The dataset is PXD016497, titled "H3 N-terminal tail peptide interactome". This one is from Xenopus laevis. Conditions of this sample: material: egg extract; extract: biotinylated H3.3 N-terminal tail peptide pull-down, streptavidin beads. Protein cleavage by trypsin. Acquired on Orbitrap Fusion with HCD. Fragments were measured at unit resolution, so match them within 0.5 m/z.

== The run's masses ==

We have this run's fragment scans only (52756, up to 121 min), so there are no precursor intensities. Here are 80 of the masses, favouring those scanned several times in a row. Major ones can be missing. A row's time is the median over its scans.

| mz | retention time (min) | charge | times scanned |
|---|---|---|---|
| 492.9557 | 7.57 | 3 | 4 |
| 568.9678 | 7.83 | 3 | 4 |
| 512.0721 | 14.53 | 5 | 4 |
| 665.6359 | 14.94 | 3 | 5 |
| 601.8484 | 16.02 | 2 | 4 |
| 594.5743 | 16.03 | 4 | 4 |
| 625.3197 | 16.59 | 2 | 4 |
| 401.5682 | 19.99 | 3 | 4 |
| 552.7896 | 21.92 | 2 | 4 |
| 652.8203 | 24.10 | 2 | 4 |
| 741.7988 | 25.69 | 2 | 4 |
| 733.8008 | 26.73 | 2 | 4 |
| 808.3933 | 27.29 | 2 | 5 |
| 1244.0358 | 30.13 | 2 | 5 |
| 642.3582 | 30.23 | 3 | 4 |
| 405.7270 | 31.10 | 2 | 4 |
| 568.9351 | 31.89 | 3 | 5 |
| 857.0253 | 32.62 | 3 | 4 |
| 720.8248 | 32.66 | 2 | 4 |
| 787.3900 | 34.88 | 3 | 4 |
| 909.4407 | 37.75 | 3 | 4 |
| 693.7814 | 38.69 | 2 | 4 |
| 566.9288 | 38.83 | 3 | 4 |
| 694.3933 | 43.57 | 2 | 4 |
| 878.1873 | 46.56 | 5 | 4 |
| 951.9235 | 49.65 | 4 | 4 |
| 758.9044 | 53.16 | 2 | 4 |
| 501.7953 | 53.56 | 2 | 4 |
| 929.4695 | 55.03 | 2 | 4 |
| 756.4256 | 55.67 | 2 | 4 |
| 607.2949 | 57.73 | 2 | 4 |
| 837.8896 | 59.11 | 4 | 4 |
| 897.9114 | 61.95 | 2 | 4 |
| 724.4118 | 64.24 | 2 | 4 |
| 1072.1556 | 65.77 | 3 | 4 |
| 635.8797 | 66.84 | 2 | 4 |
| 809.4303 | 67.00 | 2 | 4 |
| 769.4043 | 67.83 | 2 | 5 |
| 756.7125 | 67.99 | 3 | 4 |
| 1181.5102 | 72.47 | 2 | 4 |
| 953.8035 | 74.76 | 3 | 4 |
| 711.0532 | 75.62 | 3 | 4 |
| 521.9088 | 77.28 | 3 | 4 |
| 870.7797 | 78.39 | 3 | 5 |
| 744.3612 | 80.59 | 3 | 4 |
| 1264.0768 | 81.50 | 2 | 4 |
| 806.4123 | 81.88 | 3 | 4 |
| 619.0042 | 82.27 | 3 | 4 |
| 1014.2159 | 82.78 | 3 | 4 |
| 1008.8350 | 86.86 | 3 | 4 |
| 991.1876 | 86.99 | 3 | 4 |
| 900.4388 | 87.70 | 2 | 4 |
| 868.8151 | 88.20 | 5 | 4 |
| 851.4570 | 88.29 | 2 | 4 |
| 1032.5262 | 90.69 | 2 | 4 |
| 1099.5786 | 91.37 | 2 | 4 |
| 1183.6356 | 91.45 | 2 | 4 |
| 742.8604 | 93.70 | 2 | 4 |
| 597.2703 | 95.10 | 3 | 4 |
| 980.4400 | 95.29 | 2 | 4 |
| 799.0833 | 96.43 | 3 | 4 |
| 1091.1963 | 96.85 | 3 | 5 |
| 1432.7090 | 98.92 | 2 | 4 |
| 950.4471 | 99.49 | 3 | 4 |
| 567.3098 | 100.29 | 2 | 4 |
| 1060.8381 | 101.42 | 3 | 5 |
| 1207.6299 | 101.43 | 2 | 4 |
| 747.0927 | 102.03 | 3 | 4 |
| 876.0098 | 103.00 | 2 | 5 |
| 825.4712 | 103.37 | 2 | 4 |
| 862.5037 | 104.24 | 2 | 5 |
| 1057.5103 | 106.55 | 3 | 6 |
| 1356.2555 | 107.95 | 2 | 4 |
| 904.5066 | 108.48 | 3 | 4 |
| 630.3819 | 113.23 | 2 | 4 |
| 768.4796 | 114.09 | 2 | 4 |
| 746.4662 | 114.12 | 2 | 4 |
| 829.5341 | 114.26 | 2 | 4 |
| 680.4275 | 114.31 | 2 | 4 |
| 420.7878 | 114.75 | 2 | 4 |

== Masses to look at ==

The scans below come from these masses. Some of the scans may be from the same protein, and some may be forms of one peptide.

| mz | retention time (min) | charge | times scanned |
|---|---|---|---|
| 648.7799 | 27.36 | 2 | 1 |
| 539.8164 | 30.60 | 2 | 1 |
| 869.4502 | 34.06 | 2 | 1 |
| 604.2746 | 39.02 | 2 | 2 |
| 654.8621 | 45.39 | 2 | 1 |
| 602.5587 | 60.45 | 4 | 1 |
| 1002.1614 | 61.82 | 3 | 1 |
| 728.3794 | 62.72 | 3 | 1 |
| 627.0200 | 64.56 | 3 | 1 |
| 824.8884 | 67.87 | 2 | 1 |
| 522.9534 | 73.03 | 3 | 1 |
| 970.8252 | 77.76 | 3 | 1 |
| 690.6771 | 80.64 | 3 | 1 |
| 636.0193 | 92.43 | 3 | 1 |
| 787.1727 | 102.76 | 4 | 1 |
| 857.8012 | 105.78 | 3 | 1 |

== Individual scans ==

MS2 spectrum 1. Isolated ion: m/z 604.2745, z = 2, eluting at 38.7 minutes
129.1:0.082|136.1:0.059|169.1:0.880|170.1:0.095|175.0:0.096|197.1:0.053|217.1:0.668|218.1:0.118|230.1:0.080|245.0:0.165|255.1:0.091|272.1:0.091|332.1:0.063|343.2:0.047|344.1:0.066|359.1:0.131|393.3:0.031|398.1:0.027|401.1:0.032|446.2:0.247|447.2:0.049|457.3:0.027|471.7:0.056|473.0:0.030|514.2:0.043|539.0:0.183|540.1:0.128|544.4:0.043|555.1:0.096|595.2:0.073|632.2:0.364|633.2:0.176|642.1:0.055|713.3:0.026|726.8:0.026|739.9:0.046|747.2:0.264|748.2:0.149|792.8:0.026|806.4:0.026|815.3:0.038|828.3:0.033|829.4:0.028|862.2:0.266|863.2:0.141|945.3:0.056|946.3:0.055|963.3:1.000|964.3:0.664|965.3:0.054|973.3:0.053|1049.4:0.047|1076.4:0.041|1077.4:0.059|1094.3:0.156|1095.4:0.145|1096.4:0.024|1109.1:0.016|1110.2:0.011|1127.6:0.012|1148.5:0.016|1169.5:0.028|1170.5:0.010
Proposed peptide: LMTDDWSSPR
Reliability: 99%
Assignments: 963.3 [y(8)], 217.1 [a(2)], 964.3 [y(8) 13C], 632.2 [y(5)], 862.2 [y(7)], 747.2 [y(6)], 446.2 [y(4)], 633.2 [y(5) 13C], 245.0 [b(2)], 1094.3 [y(9)], 748.2 [y(6) 13C], 863.2 [y(7) 13C], 359.1 [y(3)], 175.0 [y(1)], 255.1 [y(2)-NH3], 272.1 [y(2)], 595.2 [precursor-H2O 2+], 1077.4 [y(9)-NH3], 945.3 [y(8)-H2O], 447.2 [y(4) 13C], 1076.4 [y(9)-H2O]

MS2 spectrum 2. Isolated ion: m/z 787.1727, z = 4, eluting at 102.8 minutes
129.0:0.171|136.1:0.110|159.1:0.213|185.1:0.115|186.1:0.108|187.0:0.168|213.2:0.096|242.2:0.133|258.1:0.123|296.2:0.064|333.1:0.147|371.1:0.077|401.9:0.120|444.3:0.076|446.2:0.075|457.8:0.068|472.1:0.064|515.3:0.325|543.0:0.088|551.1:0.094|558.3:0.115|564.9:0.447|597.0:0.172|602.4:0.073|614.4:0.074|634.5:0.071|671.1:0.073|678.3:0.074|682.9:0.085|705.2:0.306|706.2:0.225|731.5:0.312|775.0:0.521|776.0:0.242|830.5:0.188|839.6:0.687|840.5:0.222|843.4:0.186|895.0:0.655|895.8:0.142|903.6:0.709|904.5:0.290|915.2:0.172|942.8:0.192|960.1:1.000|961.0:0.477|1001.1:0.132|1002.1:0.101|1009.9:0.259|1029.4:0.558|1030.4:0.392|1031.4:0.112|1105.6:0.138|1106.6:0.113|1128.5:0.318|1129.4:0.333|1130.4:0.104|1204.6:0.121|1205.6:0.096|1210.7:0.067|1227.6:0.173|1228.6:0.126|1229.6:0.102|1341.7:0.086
Proposed peptide: SVYAHFPINVVIQESGSLVEIRNFLGEK
Reliability: 99%
Assignments: 960.1 [y(17) 2+], 903.6 [y(16) 2+], 839.6 [y(15) 2+], 1029.4 [b(9)], 775.0 [y(14) 2+], 564.9 [b(10) 2+], 1030.4 [b(9) 13C], 515.3 [b(9) 2+], 1128.5 [b(10)], 731.5 [y(13) 2+], 705.2 [b(6)], 1009.9 [y(18) 2+], 159.1 [a(2)], 830.5 [y(15)-H2O 2+], 843.4 [b(15) 2+], 1227.6 [b(11)], 915.2 [b(8) or b(17) 2+], 129.0 [y(1)-H2O], 187.0 [b(2)], 333.1 [y(3)], 1105.6 [y(9)], 1228.6 [b(11) 13C], 258.1 [y(2)-H2O], 1204.6 [y(10)], 401.9 [b(7) 2+], 558.3 [b(5)], 1106.6 [y(9) 13C], 136.1 [Y immonium], 1205.6 [y(10) 13C], 1341.7 [b(24)-H2O 2+], 446.2 [y(4)], 614.4 [b(11) 2+], 671.1 [b(12) 2+], 1210.7 [b(11)-NH3]

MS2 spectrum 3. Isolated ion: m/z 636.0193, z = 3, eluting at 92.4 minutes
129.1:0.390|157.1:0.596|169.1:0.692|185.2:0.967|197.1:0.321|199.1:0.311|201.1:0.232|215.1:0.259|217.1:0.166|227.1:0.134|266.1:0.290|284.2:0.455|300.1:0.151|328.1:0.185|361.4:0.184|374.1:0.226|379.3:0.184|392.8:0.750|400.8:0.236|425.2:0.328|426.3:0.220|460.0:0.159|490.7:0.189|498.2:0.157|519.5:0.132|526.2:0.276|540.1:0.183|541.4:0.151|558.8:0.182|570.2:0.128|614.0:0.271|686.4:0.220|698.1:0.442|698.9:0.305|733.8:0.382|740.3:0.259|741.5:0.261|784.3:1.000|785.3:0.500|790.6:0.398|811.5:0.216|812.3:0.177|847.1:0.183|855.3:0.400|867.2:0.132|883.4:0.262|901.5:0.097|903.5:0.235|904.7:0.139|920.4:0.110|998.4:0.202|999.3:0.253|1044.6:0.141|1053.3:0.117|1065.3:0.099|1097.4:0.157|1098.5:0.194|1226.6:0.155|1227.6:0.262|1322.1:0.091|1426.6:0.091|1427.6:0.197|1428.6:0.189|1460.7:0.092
Proposed peptide: ALVPVSIEVDVPFDLHR
Reliability: 99%
Assignments: 784.3 [y(6)], 185.2 [b(2)], 392.8 [y(6) 2+], 157.1 [a(2)], 785.3 [y(6) 13C], 284.2 [b(3)], 425.2 [y(3)], 266.1 [b(3)-H2O], 614.0 [y(10) 2+], 883.4 [y(7)], 741.5 [b(14) 2+], 998.4 [y(8)], 490.7 [y(8)-H2O 2+], 1097.4 [y(9)], 1226.6 [y(10)], 1426.6 [y(12)]

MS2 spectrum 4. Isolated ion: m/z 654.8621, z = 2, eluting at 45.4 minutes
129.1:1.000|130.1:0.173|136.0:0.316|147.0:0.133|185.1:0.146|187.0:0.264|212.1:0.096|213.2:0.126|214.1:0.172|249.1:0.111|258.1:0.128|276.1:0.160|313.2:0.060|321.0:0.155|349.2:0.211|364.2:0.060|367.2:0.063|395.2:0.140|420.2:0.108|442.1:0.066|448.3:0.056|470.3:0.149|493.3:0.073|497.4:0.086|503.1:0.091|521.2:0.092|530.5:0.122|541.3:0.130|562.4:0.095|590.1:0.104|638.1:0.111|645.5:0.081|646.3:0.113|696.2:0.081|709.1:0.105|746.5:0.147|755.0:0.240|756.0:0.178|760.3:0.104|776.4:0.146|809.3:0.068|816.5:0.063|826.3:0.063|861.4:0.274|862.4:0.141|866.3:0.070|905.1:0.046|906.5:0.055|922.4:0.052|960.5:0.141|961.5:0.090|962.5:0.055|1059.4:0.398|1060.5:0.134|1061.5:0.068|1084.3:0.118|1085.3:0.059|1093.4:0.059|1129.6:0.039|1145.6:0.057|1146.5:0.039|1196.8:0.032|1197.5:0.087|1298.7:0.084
Proposed peptide: YGQVTNLLVSSK
Reliability: 99%
Assignments: 129.1 [y(1)-H2O], 861.4 [y(8)], 349.2 [b(3)], 321.0 [y(3) or a(3)], 776.4 [b(7)], 862.4 [y(8) 13C], 960.5 [y(9)], 147.0 [y(1)], 420.2 [y(4)], 760.3 [y(7)], 521.2 [a(5)], 961.5 [y(9) 13C], 448.3 [b(4)]

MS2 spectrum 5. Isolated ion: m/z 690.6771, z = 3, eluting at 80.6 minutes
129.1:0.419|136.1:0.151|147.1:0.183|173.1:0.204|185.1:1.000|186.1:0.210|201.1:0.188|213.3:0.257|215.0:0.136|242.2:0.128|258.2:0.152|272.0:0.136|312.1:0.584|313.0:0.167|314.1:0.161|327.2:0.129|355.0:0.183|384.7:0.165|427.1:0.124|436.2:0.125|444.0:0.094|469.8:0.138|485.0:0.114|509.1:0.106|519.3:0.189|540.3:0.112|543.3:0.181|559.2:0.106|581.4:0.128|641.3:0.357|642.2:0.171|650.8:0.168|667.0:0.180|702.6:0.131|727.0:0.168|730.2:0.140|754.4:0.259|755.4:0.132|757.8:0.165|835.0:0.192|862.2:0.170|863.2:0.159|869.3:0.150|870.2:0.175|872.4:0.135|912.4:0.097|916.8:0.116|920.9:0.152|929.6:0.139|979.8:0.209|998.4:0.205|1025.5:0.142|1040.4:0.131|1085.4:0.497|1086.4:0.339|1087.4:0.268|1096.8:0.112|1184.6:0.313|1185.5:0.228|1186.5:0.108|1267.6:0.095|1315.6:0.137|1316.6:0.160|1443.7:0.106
Proposed peptide: IVGDLEQMVSEDITLDHR
Reliability: 99%
Assignments: 185.1 [a(2)], 312.1 [y(2)], 1085.4 [y(9)], 641.3 [y(5)], 1086.4 [y(9) 13C], 1184.6 [y(10)], 754.4 [y(6)], 213.3 [b(2)], 1185.5 [y(10) 13C], 998.4 [y(8)], 543.3 [y(9) 2+], 642.2 [y(5) 13C], 1316.6 [b(12)], 869.3 [y(7) or b(8)-NH3], 929.6 [y(16) 2+], 1315.6 [y(11)], 242.2 [a(3)], 427.1 [y(3)], 540.3 [y(4)], 1443.7 [y(12)]

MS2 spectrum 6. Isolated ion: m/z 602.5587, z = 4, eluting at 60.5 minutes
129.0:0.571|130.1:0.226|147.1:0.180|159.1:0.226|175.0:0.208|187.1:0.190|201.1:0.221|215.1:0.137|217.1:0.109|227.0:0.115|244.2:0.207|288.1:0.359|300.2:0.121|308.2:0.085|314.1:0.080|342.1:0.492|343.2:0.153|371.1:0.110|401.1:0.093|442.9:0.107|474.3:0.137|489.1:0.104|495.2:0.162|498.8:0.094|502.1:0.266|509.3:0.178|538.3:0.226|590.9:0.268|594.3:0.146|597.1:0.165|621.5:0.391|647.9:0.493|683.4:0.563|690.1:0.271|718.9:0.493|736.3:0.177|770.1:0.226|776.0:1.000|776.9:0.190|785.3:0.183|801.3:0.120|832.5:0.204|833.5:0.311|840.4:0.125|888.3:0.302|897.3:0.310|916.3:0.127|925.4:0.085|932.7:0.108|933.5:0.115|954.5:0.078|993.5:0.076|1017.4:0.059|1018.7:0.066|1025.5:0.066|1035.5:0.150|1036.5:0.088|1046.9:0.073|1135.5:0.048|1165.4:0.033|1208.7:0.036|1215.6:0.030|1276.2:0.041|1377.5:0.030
Proposed peptide: LTTDAIELNAANYTVWHYRR
Reliability: 99%
Assignments: 776.0 [y(12) 2+], 683.4 [y(10) 2+], 647.9 [y(9) 2+], 718.9 [y(11) 2+], 288.1 [a(3)], 897.3 [y(14) 2+], 590.9 [y(8) 2+], 502.1 [b(5)], 159.1 [W immonium], 175.0 [y(1)], 832.5 [y(13) 2+], 187.1 [a(2)], 509.3 [y(7) 2+], 215.1 [b(2)], 916.3 [y(6)], 314.1 [y(2)-NH3], 954.5 [b(9)-NH3], 1046.9 [y(17) 2+], 1025.5 [b(10)-NH3], 1017.4 [y(7)]

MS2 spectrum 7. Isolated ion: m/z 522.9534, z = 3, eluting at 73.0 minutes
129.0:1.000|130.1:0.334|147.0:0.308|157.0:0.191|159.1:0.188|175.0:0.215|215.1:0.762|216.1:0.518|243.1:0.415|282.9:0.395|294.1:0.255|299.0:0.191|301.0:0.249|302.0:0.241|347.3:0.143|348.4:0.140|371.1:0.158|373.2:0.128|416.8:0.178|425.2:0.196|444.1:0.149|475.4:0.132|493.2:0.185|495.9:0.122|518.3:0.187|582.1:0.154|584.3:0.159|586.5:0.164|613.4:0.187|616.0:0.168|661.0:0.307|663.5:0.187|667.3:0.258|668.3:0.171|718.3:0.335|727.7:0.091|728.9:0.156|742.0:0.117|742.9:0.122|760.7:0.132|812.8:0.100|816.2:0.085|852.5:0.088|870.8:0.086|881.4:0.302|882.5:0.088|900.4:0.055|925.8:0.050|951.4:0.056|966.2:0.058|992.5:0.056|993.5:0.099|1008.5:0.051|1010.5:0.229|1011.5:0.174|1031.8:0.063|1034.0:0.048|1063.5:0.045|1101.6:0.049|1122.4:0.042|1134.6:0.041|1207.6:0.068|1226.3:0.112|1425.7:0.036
Proposed peptide: LEVSKETLLEMFK
Reliability: 99%
Assignments: 129.0 [y(1)-H2O], 215.1 [a(2)], 243.1 [b(2)], 718.3 [y(12)-H2O 2+], 147.0 [y(1)], 881.4 [y(7)], 667.3 [y(5)], 294.1 [y(2)], 1010.5 [y(8)], 425.2 [y(3)], 613.4 [y(10) 2+], 1011.5 [y(8) 13C], 993.5 [y(8)-NH3], 727.7 [y(12) 2+], 1207.6 [y(10)-H2O], 992.5 [y(8)-H2O], 900.4 [b(8)]

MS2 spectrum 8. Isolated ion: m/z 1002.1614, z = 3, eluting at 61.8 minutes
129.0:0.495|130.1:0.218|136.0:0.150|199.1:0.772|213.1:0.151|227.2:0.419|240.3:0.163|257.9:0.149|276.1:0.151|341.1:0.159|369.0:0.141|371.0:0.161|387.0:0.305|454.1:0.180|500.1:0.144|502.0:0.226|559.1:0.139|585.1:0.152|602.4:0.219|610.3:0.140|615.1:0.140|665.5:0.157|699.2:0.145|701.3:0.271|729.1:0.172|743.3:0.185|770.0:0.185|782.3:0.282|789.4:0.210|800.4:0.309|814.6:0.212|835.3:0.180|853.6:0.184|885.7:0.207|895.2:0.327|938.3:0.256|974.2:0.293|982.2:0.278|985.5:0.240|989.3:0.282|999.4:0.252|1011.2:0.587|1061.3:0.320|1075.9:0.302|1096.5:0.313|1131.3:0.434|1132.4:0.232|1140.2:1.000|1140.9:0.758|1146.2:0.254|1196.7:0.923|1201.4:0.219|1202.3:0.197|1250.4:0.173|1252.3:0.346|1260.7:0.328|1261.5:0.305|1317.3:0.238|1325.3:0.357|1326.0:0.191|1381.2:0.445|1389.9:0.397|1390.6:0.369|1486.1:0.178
Proposed peptide: LLEEQIEEGEEQLKAQNEESREFVK
Reliability: 90%
Assignments: 1140.2 [y(19) 2+], 1196.7 [y(20) 2+], 199.1 [a(2)], 1011.2 [y(17) 2+], 129.0 [y(1)-H2O], 227.2 [b(2)], 1389.9 [y(23) 2+], 1325.3 [y(22) 2+], 1260.7 [y(21) 2+], 1075.9 [y(18) 2+], 789.4 [y(13) 2+], 853.6 [y(14) 2+]

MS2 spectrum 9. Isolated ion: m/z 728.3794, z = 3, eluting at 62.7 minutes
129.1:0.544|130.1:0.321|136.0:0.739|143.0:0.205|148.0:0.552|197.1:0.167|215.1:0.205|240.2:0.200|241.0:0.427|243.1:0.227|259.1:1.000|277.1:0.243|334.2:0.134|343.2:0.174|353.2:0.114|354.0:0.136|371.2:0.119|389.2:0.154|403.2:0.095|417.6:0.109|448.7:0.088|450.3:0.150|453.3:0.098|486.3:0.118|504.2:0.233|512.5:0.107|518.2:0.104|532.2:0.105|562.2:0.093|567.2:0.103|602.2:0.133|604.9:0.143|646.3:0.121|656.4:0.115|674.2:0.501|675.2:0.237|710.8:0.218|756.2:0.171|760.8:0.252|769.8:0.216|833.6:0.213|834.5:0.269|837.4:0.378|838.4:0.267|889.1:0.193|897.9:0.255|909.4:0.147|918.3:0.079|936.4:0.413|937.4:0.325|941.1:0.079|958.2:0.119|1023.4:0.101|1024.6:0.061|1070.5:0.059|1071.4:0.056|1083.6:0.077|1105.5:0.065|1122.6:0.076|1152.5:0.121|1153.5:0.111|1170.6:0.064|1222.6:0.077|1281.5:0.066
Proposed peptide: KFLDGIYVSEKGTVQQLEE
Reliability: 99%
Assignments: 259.1 [b(2)-NH3], 136.0 [Y immonium], 148.0 [y(1)], 674.2 [y(12) 2+ or b(6)], 936.4 [b(8)], 837.4 [b(7)], 897.9 [y(16) 2+ or b(16) 2+], 277.1 [y(2)], 504.2 [b(4)], 769.8 [b(14) 2+], 833.6 [b(15) 2+], 389.2 [b(3)], 1152.5 [b(10)], 646.3 [y(5) or a(6)], 371.2 [b(3)-H2O], 486.3 [b(4)-H2O], 656.4 [b(6)-H2O], 1153.5 [b(10) 13C], 512.5 [b(9) 2+], 518.2 [y(4)], 1023.4 [b(9)], 1024.6 [b(9) 13C]

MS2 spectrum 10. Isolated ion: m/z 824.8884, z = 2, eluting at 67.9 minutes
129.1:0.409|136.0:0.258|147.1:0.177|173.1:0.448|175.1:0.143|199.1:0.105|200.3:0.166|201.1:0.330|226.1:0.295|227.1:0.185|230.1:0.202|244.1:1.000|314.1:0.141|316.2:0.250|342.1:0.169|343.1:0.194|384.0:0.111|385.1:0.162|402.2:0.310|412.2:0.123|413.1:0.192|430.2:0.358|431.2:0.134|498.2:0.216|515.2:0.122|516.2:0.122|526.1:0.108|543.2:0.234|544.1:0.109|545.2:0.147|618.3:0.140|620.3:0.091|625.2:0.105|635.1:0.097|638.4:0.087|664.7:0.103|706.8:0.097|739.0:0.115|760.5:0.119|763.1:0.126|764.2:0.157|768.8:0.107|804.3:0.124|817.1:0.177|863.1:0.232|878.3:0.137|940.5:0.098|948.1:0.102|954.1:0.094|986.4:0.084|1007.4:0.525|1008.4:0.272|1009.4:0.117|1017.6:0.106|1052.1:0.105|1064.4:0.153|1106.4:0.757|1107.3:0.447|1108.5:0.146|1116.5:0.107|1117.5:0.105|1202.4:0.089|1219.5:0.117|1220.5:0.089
Proposed peptide: SLDNIVEDSMSVDPK
Reliability: 99%
Assignments: 244.1 [y(2)], 1106.4 [y(10)], 1007.4 [y(9)], 173.1 [a(2)], 1107.3 [y(10) 13C], 129.1 [y(1)-H2O], 430.2 [b(4)], 201.1 [b(2)], 402.2 [a(4)], 226.1 [y(2)-H2O], 1008.4 [y(9) 13C], 316.2 [b(3)], 543.2 [b(5)], 413.1 [b(4)-NH3], 147.1 [y(1)], 342.1 [y(3)-NH3], 545.2 [y(5)], 878.3 [y(8)], 431.2 [b(4) 13C], 763.1 [y(7)], 412.2 [b(4)-H2O], 515.2 [a(5)], 1219.5 [y(11)], 544.1 [b(5) 13C], 526.1 [b(5)-NH3], 625.2 [b(6)-NH3], 1220.5 [y(11) 13C]

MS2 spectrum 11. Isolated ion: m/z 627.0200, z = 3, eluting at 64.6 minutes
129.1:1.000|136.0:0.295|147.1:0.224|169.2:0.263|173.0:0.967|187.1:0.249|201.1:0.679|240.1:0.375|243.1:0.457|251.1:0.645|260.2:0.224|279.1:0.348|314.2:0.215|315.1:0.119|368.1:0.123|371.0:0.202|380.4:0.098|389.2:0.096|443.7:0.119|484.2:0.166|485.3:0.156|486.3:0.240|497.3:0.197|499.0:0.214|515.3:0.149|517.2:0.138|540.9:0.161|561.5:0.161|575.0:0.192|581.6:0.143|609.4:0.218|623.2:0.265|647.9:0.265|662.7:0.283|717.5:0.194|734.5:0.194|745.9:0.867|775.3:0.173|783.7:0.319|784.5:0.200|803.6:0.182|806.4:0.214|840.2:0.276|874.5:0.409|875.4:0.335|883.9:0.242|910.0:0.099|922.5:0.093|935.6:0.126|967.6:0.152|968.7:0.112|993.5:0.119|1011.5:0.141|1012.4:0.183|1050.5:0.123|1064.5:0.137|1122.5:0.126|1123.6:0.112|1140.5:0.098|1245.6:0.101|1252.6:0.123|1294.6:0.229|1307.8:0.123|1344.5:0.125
Proposed peptide: ISINQALQHPFIQEKI
Reliability: 99%
Assignments: 173.0 [a(2)], 745.9 [b(13) 2+], 201.1 [b(2)], 243.1 [y(2)-NH3], 874.5 [y(7)], 783.7 [y(13) 2+], 662.7 [y(11) 2+], 840.2 [y(14) 2+], 883.9 [y(15) 2+], 260.2 [y(2)], 609.4 [b(6)-H2O], 314.2 [b(3)], 717.5 [y(12)-H2O 2+], 1011.5 [y(8)], 517.2 [y(4)], 1252.6 [y(10)], 389.2 [y(3)]

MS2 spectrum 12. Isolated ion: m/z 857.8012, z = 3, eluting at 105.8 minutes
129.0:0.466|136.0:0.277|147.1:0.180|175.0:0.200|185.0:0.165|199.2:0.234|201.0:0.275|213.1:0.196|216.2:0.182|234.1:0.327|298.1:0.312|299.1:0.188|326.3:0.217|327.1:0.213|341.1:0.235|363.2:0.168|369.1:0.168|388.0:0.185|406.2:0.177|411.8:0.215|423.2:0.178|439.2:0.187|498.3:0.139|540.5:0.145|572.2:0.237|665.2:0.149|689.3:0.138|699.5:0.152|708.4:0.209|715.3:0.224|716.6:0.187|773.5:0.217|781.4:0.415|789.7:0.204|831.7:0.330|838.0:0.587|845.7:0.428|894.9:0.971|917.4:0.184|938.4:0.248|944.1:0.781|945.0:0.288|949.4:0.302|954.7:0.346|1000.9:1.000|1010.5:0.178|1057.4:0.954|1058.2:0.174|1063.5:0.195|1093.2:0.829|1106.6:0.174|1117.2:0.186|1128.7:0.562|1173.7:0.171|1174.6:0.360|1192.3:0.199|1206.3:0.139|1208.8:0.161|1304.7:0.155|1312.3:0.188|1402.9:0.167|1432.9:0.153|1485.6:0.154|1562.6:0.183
Proposed peptide: TSQAALLVLLEQELIERSDVESK
Reliability: 50%
Runners-up: TSQAALLVLLEQEIIERSDVESK, probability 50%
I/L variants: identical fragment masses.
Assignments for the leading candidate: 1000.9 [y(17) 2+], 894.9 [y(15) 2+], 1057.4 [y(18) 2+], 944.1 [y(16) 2+], 838.0 [y(14) 2+], 129.0 [y(1)-H2O], 781.4 [y(13) 2+], 954.7 [b(17) 2+], 234.1 [y(2)], 949.4 [y(8)], 572.2 [b(6)], 1192.3 [y(21) 2+], 716.6 [y(12) 2+], 388.0 [b(4)], 216.2 [y(2)-H2O], 147.1 [y(1)], 1010.5 [b(10)], 363.2 [y(3)], 1304.7 [y(11)], 1432.9 [y(12)]

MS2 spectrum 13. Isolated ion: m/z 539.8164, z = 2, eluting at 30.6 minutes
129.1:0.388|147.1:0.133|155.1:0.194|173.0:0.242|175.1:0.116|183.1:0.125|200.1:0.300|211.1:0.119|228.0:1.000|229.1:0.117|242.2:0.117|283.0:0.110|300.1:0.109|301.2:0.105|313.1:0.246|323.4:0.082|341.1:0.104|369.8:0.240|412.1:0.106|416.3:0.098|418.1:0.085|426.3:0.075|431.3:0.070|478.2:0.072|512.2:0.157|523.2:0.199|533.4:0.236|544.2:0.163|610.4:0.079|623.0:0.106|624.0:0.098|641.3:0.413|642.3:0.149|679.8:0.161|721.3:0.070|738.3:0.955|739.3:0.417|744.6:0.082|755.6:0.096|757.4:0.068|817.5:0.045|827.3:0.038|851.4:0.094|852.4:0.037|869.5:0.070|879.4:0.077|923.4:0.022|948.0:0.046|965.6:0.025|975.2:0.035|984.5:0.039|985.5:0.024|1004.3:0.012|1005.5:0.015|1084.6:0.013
Proposed peptide: INIPPPSVNK
Reliability: 95%
Assignments: 228.0 [b(2)], 738.3 [y(7)], 739.3 [y(7) 13C], 641.3 [y(6)], 129.1 [y(1)-H2O], 200.1 [a(2)], 313.1 [a(3)], 369.8 [y(7) 2+], 544.2 [y(5)], 642.3 [y(6) 13C], 147.1 [y(1)], 211.1 [b(2)-NH3], 341.1 [b(3)], 851.4 [y(8)], 426.3 [y(8) 2+], 721.3 [y(7)-NH3], 852.4 [y(8) 13C], 965.6 [y(9)]

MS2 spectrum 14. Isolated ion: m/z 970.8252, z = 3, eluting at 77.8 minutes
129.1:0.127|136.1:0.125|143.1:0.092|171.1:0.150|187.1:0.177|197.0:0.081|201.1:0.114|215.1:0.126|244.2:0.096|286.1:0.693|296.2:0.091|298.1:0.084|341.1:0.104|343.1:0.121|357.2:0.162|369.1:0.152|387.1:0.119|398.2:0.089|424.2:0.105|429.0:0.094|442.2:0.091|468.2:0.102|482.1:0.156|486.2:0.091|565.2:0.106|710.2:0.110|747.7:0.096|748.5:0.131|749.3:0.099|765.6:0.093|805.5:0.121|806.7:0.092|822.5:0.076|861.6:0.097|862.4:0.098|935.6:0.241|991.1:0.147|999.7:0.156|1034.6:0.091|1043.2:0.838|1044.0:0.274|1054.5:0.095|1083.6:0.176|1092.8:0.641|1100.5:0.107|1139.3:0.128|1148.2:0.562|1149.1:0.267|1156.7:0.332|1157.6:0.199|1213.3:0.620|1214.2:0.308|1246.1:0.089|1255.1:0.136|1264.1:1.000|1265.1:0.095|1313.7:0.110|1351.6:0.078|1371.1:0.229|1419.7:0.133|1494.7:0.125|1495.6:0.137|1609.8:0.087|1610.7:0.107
Proposed peptide: VADVTLQVSQFIDSGHLQEYDRVYK
Reliability: 99%
Assignments: 1264.1 [y(21) 2+], 1043.2 [y(17) 2+], 286.1 [b(3)], 1092.8 [y(18) 2+], 1213.3 [y(20) 2+], 1156.7 [y(19) 2+], 935.6 [y(15) 2+], 1371.1 [y(23) 2+], 1083.6 [y(8)-NH3 or y(18)-H2O 2+], 357.2 [a(4)], 999.7 [y(16) 2+], 171.1 [b(2)], 1495.6 [y(12) 13C], 129.1 [y(1)-H2O], 1494.7 [y(12)], 136.1 [Y immonium], 805.5 [y(13) 2+], 1313.7 [y(22) 2+], 1100.5 [y(8)], 1610.7 [y(13) 13C], 565.2 [y(4)], 468.2 [b(5)-H2O], 747.7 [y(12) 2+], 143.1 [a(2)], 486.2 [b(5)], 1609.8 [y(13)]

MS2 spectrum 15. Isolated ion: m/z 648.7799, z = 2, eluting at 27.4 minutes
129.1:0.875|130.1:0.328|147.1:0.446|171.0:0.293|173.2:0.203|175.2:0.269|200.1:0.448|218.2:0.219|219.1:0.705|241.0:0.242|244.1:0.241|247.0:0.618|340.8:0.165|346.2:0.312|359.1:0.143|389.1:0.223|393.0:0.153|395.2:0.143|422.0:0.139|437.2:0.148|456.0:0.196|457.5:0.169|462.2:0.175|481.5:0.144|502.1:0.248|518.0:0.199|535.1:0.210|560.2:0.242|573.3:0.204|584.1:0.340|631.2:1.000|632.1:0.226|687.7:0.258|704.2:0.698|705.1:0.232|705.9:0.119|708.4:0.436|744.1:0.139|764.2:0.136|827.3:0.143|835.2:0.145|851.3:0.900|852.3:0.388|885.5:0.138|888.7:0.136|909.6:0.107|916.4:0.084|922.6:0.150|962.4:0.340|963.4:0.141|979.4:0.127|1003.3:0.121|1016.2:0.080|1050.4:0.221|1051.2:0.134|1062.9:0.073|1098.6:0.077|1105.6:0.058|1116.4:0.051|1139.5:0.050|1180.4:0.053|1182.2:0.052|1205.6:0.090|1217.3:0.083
Proposed peptide: DMAQFGEGDQAK
Reliability: 99%
Assignments: 851.3 [y(8)], 129.1 [y(1)-H2O], 219.1 [a(2)], 704.2 [y(7)], 247.0 [b(2)], 200.1 [y(2)-H2O], 147.1 [y(1)], 852.3 [y(8) 13C], 962.4 [y(9)-NH3], 346.2 [y(3)], 705.1 [y(7) 13C], 1050.4 [y(10)], 218.2 [y(2)], 963.4 [y(9)-NH3 13C], 1051.2 [y(10) 13C], 979.4 [y(9)]

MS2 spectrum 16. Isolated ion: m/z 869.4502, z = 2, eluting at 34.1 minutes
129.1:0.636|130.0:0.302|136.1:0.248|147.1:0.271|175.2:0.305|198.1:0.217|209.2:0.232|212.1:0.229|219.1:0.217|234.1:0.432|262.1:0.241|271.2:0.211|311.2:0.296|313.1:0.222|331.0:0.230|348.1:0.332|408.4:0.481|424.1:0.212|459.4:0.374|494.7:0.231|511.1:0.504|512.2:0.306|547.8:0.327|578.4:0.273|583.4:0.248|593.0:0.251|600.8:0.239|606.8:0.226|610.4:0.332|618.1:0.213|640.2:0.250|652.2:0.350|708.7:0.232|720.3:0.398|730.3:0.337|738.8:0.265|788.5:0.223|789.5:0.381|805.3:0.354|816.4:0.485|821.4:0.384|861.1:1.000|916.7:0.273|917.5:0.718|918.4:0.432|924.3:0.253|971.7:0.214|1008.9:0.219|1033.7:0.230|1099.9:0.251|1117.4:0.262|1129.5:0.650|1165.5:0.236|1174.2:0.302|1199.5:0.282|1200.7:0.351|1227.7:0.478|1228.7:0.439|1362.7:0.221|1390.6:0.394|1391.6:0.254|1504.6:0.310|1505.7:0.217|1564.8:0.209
Proposed peptide: RGFQEVVTPNVYNSK
Reliability: 99%
Assignments: 917.5 [b(8)], 129.1 [a(1)], 511.1 [y(4)], 816.4 [b(7)], 1227.7 [b(11)], 1228.7 [b(11) 13C], 234.1 [y(2)], 918.4 [b(8) 13C], 1390.6 [b(12)], 821.4 [y(7)], 459.4 [b(8) 2+], 610.4 [y(5)], 348.1 [y(3)], 1504.6 [b(13)], 147.1 [y(1)], 1391.6 [b(12) 13C], 136.1 [Y immonium], 331.0 [y(3)-NH3], 788.5 [a(7)], 1362.7 [a(12)], 1505.7 [b(13) 13C], 618.1 [b(5)], 1564.8 [y(14)-NH3]

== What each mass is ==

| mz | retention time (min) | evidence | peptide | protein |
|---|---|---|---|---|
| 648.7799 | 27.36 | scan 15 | DMAQFGEGDQAK | hdlbp.S |
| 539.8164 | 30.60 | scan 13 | INIPPPSVNK | hdlbp.S |
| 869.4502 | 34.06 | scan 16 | RGFQEVVTPNVYNSK | threonine--tRNA ligase (A0A974I5X7) |
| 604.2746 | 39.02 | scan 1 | LMTDDWSSPR | zp3.S |
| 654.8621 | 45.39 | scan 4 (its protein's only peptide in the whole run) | YGQVTNLLVSSK | dnajc17.S (rests on one peptide) |
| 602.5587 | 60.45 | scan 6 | LTTDAIELNAANYTVWHYRR | fnta.S |
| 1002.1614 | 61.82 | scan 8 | LLEEQIEEGEEQLKAQNEESREFVK | PX domain-containing protein (A0A974BYJ3) |
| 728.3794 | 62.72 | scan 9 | KFLDGIYVSEKGTVQQLEE | Large ribosomal subunit protein uL6 (A0A974I0J7) |
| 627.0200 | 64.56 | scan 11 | ISINQALQHPFIQEKI | prp4k.S |
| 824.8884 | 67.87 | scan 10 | SLDNIVEDSMSVDPK | a variant or close relative of hdlbp.S |
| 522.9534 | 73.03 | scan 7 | LEVSKETLLEMFK | threonine--tRNA ligase (A0A974I5X7) |
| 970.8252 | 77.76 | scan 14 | VADVTLQVSQFIDSGHLQEYDRVYK | psmf1.L |
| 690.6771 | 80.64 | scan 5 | IVGDLEQMVSEDITLDHR | a variant or close relative of hdlbp.S |
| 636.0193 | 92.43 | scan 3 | ALVPVSIEVDVPFDLHR | a variant or close relative of hdlbp.S |
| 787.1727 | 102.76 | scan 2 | SVYAHFPINVVIQESGSLVEIRNFLGEK | Large ribosomal subunit protein uL6 (A0A974I0J7) |
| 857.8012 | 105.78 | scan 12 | TSQAALLVLLEQELIERSDVESK (I or L uncertain) | ppp4r1.L |

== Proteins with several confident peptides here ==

- Scans 2 and 9: 2 peptides of Large ribosomal subunit protein uL6 (XELAEV_18008996mg, A0A974I0J7). These scans cover residues 189-216 and 271-289 of its 289 residues.
- Scans 3, 5, 10, 13 and 15: 5 peptides of Vigilin (hdlbp.S, A0A1L8G4G8) or of its close relatives.
- Scans 7 and 16: 2 peptides of threonine--tRNA ligase (XELAEV_18008384mg, A0A974I5X7). These scans cover residues 217-229 and 365-379 of its 721 residues.